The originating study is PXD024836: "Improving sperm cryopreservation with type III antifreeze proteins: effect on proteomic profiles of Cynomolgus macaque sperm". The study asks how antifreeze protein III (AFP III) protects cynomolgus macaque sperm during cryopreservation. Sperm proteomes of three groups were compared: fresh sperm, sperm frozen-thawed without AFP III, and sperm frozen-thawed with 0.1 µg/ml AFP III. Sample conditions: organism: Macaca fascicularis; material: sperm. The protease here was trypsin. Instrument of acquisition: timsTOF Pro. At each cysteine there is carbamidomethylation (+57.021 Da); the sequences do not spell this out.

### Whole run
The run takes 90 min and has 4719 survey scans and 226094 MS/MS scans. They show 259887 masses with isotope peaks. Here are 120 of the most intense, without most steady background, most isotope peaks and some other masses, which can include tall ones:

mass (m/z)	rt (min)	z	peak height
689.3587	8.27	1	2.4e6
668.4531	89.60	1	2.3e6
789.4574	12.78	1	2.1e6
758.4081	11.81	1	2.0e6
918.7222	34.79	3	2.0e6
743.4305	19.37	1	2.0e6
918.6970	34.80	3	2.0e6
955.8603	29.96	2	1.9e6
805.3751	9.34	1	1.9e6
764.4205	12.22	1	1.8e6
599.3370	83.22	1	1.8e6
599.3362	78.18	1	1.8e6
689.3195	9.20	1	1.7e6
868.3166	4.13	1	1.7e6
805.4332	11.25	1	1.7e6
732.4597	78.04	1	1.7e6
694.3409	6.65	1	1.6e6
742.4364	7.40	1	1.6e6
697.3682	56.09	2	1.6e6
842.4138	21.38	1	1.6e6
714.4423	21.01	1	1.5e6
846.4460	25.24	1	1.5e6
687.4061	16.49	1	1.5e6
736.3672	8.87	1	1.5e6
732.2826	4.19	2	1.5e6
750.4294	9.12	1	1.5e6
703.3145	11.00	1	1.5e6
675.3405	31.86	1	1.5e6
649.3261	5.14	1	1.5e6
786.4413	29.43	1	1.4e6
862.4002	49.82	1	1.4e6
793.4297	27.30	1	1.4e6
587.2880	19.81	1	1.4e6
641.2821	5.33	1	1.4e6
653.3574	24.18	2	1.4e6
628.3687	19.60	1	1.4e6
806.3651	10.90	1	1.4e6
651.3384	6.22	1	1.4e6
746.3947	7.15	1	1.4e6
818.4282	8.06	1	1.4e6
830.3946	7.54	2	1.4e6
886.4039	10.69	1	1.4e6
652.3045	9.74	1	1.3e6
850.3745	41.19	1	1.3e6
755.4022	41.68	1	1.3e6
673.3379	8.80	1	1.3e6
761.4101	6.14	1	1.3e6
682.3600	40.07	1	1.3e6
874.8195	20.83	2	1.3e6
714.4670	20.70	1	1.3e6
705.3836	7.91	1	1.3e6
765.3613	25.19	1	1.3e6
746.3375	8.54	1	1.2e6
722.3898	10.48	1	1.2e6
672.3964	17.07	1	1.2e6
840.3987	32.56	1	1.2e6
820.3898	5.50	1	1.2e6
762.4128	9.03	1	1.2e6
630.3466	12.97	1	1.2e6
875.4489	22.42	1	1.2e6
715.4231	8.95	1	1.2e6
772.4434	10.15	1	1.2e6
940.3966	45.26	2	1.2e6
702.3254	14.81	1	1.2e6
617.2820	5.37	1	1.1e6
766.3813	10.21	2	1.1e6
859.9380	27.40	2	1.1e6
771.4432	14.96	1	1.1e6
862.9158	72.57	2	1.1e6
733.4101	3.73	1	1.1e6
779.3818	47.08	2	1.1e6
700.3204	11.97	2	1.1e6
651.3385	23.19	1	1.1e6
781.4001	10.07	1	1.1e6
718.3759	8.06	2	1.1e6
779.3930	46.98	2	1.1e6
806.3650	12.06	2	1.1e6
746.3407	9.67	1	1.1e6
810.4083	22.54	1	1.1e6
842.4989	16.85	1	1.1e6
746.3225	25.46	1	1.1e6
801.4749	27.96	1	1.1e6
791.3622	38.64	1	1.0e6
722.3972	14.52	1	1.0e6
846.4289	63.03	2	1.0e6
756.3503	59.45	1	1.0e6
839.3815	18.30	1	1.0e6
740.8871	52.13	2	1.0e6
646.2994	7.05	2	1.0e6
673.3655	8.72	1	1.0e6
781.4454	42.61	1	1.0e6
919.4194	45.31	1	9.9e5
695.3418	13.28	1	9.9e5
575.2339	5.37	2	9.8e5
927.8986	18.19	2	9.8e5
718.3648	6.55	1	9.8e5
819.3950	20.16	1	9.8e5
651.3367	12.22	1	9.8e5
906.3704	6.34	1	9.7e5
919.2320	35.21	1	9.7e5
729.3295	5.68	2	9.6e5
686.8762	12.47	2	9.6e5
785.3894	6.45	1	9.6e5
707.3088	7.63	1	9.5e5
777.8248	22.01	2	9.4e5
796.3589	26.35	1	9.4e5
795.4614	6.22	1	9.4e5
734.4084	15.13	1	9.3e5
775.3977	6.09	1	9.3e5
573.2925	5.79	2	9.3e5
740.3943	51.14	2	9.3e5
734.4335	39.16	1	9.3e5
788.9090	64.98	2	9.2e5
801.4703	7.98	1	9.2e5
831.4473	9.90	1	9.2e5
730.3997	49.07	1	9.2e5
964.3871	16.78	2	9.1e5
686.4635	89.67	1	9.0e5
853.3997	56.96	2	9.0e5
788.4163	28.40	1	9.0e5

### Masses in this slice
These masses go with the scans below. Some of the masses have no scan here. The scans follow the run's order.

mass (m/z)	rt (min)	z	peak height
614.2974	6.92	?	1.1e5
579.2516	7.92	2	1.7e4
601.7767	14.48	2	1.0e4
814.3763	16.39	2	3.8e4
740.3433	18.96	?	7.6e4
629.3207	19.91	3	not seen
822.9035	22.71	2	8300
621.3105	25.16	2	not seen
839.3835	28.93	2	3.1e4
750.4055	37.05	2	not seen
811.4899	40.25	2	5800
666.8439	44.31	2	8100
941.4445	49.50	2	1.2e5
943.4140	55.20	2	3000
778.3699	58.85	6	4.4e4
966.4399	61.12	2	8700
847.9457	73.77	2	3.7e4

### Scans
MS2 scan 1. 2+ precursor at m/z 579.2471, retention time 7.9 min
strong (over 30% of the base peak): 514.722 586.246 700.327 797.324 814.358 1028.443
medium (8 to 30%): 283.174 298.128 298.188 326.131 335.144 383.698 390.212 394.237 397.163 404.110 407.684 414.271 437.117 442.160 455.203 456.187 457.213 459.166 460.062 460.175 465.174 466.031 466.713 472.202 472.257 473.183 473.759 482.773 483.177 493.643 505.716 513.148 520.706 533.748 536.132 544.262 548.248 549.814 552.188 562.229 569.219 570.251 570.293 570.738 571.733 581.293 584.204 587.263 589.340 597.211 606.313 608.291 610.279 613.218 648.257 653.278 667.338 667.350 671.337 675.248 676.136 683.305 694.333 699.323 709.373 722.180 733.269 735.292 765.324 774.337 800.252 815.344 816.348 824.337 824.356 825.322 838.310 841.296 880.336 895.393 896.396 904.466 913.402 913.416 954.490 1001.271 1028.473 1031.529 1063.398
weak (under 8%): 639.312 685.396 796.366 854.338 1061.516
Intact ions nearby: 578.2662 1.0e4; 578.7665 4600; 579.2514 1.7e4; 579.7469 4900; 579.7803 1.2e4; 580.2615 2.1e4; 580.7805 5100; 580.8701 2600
Best match: EDVDLNHCR
P(correct): 99%
Fragment annotation:
335.144 → y2 +CR
472.202 → y3 +H
586.246 → y4 +N
699.323 → y5 +L
814.358 → y6 +D
407.684 → y6++
913.416 → y7 +V
457.213 → y7++
1028.443 → y8 +D
514.722 → y8++
459.166 → b4
569.219 → y4-NH3
797.324 → y6-NH3
896.396 → y7-NH3
505.716 → y8-H2O++
326.131 → b3-H2O
570.738 → precursor-NH3++

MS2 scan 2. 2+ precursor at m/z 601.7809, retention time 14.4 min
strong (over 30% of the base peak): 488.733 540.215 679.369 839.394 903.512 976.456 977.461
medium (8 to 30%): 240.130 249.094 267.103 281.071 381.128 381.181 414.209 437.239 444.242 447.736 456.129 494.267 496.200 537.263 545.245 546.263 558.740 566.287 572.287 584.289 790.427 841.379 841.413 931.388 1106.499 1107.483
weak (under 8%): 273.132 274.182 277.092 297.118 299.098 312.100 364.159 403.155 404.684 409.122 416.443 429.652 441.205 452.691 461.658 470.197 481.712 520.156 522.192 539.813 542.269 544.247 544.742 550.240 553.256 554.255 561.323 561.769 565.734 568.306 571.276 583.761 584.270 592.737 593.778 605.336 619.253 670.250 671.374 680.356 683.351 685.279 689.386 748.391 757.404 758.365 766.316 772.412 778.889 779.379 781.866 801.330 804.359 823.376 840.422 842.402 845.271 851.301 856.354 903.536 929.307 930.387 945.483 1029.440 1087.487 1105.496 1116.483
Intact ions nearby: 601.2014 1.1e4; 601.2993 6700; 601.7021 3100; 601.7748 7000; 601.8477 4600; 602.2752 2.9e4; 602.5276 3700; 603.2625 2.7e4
Best match: PEHCIEYVR
P(correct): 99%
Fragment annotation:
274.182 → y2 +VR
437.239 → y3 +Y
566.287 → y4 +E
679.369 → y5 +I
839.394 → y6 +C
976.456 → y7 +H
488.733 → y7++
1105.496 → y8 +E
553.256 → y8++
364.159 → b3 +PEH
766.316 → b6 +CIE
1087.487 → y8-H2O
544.247 → y8-H2O++
544.742 → y8-NH3++
619.253 → b5-H2O
540.215 → internal-EHCI
977.461 → y7 M+1

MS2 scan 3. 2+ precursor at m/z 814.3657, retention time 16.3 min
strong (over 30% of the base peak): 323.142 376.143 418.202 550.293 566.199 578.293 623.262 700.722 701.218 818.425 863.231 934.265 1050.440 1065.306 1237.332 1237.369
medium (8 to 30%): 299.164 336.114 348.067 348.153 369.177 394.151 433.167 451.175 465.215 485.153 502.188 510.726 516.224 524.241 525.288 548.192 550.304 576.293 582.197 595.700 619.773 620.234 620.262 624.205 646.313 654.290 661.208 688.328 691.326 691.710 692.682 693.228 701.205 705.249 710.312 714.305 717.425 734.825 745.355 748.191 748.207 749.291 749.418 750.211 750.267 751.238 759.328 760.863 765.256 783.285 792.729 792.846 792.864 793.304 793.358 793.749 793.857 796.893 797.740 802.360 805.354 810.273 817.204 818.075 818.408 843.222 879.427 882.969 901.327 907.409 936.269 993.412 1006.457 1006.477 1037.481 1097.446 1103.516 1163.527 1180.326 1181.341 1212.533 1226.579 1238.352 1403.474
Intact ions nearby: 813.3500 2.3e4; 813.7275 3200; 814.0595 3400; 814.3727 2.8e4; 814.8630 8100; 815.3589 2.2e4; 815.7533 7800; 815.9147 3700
Best match: GHQAALGLMESDQDR
P(correct): 90%
Fragment annotation:
418.202 → y3 +QDR
620.262 → y5 +SD
749.291 → y6 +E
993.412 → y8 +LM
1050.440 → y9 +G
1163.527 → y10 +L
323.142 → b3 +GHQ
465.215 → b5 +AA
578.293 → b6 +L
879.427 → b9 +GLM
550.304 → a6
805.354 → precursor-H2O++

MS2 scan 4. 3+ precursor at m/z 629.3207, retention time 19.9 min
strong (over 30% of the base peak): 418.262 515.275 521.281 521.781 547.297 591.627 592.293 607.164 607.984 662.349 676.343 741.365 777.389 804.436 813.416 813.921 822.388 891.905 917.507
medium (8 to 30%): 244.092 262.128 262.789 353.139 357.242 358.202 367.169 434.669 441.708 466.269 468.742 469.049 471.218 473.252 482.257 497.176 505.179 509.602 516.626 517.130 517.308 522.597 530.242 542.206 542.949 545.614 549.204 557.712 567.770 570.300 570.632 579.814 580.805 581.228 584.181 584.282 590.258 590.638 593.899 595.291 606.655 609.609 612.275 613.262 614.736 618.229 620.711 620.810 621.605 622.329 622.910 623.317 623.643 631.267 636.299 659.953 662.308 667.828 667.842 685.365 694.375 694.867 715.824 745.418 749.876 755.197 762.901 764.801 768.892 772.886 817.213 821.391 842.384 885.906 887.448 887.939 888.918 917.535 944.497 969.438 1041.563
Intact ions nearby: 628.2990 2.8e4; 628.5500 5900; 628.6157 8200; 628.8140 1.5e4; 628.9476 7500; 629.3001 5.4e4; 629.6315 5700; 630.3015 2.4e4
Best match: IM(+15.99)THQVDQLKEEISAK
P(correct): 99%
Fragment annotation:
418.262 → y4
547.297 → y5 +E
676.343 → y6 +E
804.436 → y7 +K
917.535 → y8 +L
580.805 → y10++ +DQ
694.375 → y12++ +QV
762.901 → y13++ +H
813.416 → y14++ +T
591.627 → y15+++ +M(+15.99)
969.438 → b8
685.365 → y12-H2O++
623.317 → precursor-H2O+++
623.643 → precursor-NH3+++
813.921 → y14++ M+1

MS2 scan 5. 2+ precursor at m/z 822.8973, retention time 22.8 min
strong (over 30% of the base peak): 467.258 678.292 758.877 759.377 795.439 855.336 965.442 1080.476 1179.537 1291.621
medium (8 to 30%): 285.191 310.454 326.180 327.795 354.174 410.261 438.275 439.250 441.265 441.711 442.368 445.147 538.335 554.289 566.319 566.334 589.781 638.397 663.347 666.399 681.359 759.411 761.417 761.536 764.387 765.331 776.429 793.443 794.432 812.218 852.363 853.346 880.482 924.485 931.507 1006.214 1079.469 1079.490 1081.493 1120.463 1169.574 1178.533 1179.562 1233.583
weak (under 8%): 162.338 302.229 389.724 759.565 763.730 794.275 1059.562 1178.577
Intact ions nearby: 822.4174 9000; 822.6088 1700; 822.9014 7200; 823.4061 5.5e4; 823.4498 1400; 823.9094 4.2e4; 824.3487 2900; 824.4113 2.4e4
Best match: GAPGAIVNISSQCSQR
P(correct): 99%
Fragment annotation:
678.292 → y5
765.331 → y6 +S
852.363 → y7 +S
965.442 → y8 +I
1079.490 → y9 +N
1178.577 → y10 +V
589.781 → y10++
1291.621 → y11 +I
758.877 → y14++ +PGA
354.174 → b5
467.258 → b6 +I
566.334 → b7 +V
793.443 → b9 +NI
880.482 → b10 +S
663.347 → b8-NH3
776.429 → b9-NH3
326.180 → a5
538.335 → a7
759.377 → y14++ M+1

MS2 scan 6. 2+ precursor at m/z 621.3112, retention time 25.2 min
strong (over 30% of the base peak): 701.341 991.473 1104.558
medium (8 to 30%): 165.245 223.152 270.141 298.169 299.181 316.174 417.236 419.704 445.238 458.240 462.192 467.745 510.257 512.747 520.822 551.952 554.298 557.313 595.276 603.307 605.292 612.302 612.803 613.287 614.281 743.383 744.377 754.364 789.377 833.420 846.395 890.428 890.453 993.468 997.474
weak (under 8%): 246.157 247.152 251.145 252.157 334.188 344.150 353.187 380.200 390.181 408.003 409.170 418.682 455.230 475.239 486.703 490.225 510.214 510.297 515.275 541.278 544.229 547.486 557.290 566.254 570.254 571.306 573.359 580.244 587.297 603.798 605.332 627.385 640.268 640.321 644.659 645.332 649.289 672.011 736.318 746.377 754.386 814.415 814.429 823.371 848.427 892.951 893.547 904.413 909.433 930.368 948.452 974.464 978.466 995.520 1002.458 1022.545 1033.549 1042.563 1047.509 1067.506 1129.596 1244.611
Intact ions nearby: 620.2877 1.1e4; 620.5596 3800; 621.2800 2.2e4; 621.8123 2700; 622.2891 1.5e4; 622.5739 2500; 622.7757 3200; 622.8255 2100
Best match: HLTTWLEDAR
P(correct): 99%
Fragment annotation:
246.157 → y2 +AR
490.225 → y4 +ED
603.307 → y5 +L
789.377 → y6 +W
890.428 → y7 +T
991.473 → y8 +T
1104.558 → y9 +L
251.145 → b2 +HL
1067.506 → b9
344.150 → y3-NH3
974.464 → y8-NH3
334.188 → b3-H2O
978.466 → b8-H2O
223.152 → a2
612.302 → precursor-H2O++
612.803 → precursor-NH3++

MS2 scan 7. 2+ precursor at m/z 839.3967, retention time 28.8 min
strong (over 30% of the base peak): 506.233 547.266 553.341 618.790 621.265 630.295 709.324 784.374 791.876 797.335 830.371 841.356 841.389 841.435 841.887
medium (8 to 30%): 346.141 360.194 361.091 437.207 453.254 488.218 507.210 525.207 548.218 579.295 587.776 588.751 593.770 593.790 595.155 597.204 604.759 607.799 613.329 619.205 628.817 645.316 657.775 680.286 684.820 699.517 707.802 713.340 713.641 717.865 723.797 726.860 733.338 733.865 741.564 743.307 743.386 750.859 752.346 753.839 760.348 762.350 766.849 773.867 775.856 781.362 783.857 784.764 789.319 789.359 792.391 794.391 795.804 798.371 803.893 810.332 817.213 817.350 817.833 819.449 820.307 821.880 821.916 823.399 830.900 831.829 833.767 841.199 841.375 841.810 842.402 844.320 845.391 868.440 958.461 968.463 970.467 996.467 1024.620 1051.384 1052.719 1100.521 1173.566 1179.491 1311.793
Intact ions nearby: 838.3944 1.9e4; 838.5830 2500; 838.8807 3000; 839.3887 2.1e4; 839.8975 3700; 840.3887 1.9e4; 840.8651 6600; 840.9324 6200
Best match: GVGVEHEHLVDCAQK
P(correct): 45%
Fragment annotation:
506.233 → y4
621.265 → y5 +D
970.467 → y8 +HLV
618.790 → y10++ +HE
579.295 → b6
845.391 → b8 +EH
958.461 → b9 +L
752.346 → y13-H2O++
830.900 → precursor-NH3++

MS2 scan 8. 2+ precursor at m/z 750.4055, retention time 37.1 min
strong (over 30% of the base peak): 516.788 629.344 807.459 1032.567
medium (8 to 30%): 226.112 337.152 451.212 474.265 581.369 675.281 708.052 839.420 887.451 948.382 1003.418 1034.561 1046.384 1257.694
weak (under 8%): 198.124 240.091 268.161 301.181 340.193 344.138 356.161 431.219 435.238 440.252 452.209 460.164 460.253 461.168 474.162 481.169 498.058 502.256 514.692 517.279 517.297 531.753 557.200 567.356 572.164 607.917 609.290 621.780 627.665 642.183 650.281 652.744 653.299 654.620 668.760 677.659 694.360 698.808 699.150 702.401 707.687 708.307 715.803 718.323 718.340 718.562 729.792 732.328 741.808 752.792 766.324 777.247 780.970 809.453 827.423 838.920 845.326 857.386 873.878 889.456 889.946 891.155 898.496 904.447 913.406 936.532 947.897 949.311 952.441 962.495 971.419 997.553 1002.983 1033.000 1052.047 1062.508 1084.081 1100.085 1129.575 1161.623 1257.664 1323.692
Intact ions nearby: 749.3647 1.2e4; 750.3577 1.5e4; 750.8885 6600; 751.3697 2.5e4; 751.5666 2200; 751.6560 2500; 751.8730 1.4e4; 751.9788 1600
Best match: IEPQPQPEPIPVR
P(correct): 99%
Fragment annotation:
581.369 → y5
807.459 → y7 +PE
1032.567 → y9 +PQ
516.788 → y9++
1257.694 → y11 +PQ
629.344 → y11++
1129.575 → b10
451.212 → b4-NH3
452.209 → internal-EPQP

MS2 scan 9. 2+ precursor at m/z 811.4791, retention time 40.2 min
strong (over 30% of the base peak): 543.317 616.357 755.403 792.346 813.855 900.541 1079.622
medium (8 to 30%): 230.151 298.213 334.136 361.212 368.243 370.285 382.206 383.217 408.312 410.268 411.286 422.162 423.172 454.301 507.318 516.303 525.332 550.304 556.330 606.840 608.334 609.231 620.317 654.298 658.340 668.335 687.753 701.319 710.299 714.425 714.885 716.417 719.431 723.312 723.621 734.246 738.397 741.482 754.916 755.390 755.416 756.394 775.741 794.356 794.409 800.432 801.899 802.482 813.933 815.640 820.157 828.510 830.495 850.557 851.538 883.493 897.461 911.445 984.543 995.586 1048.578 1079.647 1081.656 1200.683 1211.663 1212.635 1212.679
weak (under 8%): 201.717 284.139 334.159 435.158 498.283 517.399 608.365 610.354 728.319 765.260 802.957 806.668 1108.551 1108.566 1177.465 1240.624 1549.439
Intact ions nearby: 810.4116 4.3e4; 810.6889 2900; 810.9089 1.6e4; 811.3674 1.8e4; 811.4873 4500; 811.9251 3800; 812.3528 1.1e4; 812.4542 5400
Best match: ALLIINTKPDGPITR
P(correct): 99%
Fragment annotation:
543.317 → y5
658.340 → y6 +D
755.403 → y7 +P
883.493 → y8 +K
984.543 → y9 +T
1211.663 → y11 +IN
719.431 → y13++ +LI
298.213 → b3 +ALL
1079.647 → b10
850.557 → b8-NH3
608.365 → b12-H2O++
802.482 → precursor-H2O++
802.957 → precursor-NH3++
454.301 → internal-LIIN

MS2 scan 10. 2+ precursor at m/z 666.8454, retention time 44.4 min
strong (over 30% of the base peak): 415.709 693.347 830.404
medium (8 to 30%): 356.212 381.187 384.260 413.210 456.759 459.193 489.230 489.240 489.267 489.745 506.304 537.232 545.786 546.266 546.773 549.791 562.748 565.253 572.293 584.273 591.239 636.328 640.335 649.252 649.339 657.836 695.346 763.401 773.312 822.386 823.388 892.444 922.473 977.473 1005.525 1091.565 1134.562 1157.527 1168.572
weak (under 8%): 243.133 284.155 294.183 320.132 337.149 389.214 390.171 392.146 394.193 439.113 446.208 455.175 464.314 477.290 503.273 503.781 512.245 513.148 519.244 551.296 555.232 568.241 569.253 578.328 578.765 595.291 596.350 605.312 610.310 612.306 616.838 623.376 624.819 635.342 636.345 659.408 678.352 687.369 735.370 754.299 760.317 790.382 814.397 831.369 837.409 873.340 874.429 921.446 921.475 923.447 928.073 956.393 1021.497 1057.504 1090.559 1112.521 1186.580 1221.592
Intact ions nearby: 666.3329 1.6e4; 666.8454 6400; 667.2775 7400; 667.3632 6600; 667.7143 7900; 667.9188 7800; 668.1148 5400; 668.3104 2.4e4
Best match: LELFHGPTGSFK
P(correct): 99%
Fragment annotation:
294.183 → y2 +FK
636.328 → y6
693.347 → y7 +G
830.404 → y8 +H
415.709 → y8++
977.473 → y9 +F
489.240 → y9++
1090.559 → y10 +L
545.786 → y10++
610.310 → y11++ +E
243.133 → b2 +LE
356.212 → b3 +L
503.273 → b4 +F
640.335 → b5 +H
1186.580 → b11
1021.497 → b10-H2O
1168.572 → b11-H2O
657.836 → precursor-H2O++

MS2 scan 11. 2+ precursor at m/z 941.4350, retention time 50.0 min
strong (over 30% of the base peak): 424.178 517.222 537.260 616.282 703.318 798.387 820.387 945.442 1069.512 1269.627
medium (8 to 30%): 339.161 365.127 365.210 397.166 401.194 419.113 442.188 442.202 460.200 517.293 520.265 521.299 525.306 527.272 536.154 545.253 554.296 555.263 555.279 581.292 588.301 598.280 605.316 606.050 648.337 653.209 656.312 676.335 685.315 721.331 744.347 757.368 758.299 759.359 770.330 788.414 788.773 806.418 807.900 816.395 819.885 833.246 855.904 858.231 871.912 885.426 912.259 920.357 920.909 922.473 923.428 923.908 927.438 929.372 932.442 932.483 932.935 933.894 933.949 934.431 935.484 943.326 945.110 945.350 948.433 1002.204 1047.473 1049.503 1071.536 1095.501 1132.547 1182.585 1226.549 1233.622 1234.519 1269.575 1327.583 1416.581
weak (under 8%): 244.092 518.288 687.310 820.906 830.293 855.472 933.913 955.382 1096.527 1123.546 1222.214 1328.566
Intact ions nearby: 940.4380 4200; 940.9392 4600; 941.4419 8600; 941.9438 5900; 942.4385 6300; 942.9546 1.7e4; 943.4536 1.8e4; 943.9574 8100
Best match: ENPTLTMCSTVMEQIK
P(correct): 99%
Fragment annotation:
517.293 → y4
648.337 → y5 +M
935.484 → y8 +STV
1095.501 → y9 +C
1226.549 → y10 +M
1327.583 → y11 +T
819.885 → y14++ +PTL
244.092 → b2 +EN
442.188 → b4 +PT
555.279 → b5 +L
656.312 → b6 +T
1234.519 → b11
424.178 → b4-H2O
537.260 → b5-H2O
770.330 → b7-NH3
929.372 → b8-H2O
932.442 → precursor-H2O++
932.935 → precursor-NH3++

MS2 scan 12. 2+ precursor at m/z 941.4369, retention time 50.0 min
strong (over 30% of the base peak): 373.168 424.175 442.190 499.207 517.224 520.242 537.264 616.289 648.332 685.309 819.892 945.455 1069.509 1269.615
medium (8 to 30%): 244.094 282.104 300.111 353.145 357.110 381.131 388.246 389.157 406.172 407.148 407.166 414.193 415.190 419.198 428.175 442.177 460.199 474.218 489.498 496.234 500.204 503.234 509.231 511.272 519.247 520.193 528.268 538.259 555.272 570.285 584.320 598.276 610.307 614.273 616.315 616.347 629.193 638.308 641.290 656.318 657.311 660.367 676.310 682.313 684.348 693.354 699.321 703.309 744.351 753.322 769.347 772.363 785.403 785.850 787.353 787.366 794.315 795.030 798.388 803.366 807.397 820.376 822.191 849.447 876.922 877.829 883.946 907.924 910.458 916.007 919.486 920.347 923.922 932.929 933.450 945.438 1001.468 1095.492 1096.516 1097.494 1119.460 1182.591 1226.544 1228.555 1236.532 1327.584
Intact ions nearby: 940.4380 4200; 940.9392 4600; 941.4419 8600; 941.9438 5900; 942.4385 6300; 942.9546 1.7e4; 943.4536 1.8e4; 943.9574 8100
The same precursor as scan 11 and at about the same time. Shared peaks include that scan's b2, b4, b5, b6, y5, y10, y11 and y14++.
Best match: ENPTLTMCSTVMEQIK
P(correct): 90%
Fragment annotation:
648.332 → y5
1226.544 → y10
1327.584 → y11 +T
819.892 → y14++ +PTL
876.922 → y15++ +N
244.094 → b2 +EN
442.190 → b4 +PT
555.272 → b5 +L
656.318 → b6 +T
787.366 → b7 +M
424.175 → b4-H2O
537.264 → b5-H2O
638.308 → b6-H2O
769.347 → b7-H2O
414.193 → a4
932.929 → precursor-NH3++

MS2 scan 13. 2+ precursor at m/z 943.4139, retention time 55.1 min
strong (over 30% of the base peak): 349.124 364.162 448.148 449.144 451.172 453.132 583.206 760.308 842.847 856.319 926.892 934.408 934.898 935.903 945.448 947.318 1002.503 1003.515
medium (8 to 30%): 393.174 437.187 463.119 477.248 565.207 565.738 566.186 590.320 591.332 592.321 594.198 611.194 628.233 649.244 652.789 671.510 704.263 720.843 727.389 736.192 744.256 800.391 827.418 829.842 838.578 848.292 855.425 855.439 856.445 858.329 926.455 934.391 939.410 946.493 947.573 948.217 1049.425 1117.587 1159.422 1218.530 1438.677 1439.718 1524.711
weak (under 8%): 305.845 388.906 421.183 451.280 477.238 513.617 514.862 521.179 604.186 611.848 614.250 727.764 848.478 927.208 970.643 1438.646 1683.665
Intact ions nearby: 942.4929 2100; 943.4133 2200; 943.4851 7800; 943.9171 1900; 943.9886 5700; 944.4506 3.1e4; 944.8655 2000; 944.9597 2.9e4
Best match: CGTEYCLFQHILCGK
P(correct): 50%
Fragment annotation:
364.162 → y3 +CGK
477.248 → y4 +L
590.320 → y5 +I
727.389 → y6 +H
855.439 → y7 +Q
1002.503 → y8 +F
1438.677 → y11 +YCL
448.148 → b4
934.408 → precursor-H2O++
934.898 → precursor-NH3++

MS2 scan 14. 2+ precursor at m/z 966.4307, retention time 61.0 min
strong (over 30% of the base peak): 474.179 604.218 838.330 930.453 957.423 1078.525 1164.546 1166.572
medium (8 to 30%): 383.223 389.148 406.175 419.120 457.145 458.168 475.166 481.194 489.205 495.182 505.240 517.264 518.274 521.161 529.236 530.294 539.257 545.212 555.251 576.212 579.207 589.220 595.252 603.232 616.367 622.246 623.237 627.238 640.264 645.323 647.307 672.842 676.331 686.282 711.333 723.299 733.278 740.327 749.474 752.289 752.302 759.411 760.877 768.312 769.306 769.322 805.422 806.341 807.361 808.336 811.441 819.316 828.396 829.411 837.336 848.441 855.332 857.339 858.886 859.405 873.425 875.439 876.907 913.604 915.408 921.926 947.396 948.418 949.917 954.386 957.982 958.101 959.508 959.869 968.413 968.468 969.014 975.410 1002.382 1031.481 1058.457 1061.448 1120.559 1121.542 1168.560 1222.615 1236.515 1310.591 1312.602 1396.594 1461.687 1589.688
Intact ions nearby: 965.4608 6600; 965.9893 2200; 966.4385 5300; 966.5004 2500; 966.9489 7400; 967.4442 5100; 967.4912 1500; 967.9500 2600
Best match: QSEEFFSFGDLQDVQR
P(correct): 90%
Fragment annotation:
517.264 → y4
645.323 → y5 +Q
873.425 → y7 +DL
930.453 → y8 +G
539.257 → y9++ +F
1164.546 → y10 +S
858.886 → y14++
474.179 → b4
768.312 → b6 +FF
855.332 → b7 +S
647.307 → y11-H2O++
457.145 → b4-NH3
603.232 → b5-H2O
604.218 → b5-NH3
837.336 → b7-H2O
838.330 → b7-NH3
957.423 → precursor-H2O++
529.236 → internal-FFSF

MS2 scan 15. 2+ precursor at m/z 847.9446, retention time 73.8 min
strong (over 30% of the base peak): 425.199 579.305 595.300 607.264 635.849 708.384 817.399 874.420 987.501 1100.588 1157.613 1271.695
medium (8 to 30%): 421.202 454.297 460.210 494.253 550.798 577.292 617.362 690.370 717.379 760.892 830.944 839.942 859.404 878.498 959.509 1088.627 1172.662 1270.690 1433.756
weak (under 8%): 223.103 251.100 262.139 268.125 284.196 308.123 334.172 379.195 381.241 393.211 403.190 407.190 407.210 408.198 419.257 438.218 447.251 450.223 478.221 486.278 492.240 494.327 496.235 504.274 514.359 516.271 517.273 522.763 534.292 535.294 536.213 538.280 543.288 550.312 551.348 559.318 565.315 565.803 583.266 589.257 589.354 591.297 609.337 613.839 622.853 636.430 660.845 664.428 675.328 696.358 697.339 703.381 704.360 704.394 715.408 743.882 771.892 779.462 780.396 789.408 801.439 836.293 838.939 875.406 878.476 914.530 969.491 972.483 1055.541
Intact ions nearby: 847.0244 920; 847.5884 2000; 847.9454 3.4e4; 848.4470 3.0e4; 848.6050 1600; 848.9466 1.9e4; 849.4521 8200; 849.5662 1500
Best match: KYEADPIGIIGLYSGV
P(correct): 99%
Fragment annotation:
262.139 → y3 +SGV
425.199 → y4 +Y
538.280 → y5 +L
595.300 → y6 +G
708.384 → y7 +I
878.498 → y9 +GI
1088.627 → y11 +PI
421.202 → b3 +KYE
492.240 → b4 +A
607.264 → b5 +D
817.399 → b7 +PI
874.420 → b8 +G
987.501 → b9 +I
494.253 → b9++
1100.588 → b10 +I
550.798 → b10++
1157.613 → b11 +G
579.305 → b11++
1270.690 → b12 +L
635.849 → b12++
1433.756 → b13 +Y
717.379 → b13++
760.892 → b14++ +S
789.408 → b15++ +G
407.190 → y4-H2O
577.292 → y6-H2O
690.370 → y7-H2O
403.190 → b3-H2O
589.257 → b5-H2O
969.491 → b9-H2O
780.396 → b15-H2O++
393.211 → a3
959.509 → a9
838.939 → precursor-H2O++
223.103 → internal-YS-CO
251.100 → internal-YS
284.196 → internal-IGI
308.123 → internal-YSG
334.172 → internal-GLY
494.327 → internal-PIGII
551.348 → internal-PIGIIG
1271.695 → b12 M+1

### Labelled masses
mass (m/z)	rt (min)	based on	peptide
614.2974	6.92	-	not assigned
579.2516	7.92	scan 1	EDVDLNHCR
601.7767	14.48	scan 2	PEHCIEYVR
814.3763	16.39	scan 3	GHQAALGLMESDQDR
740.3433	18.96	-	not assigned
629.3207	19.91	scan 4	IM(+15.99)THQVDQLKEEISAK
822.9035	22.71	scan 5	GAPGAIVNISSQCSQR
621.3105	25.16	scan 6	HLTTWLEDAR
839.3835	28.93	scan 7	GVGVEHEHLVDCAQK (only a guess)
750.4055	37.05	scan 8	IEPQPQPEPIPVR
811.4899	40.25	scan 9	ALLIINTKPDGPITR
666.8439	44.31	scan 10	LELFHGPTGSFK
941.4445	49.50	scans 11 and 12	ENPTLTMCSTVMEQIK
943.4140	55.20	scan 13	CGTEYCLFQHILCGK (uncertain)
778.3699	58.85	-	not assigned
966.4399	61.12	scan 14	QSEEFFSFGDLQDVQR
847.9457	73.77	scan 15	KYEADPIGIIGLYSGV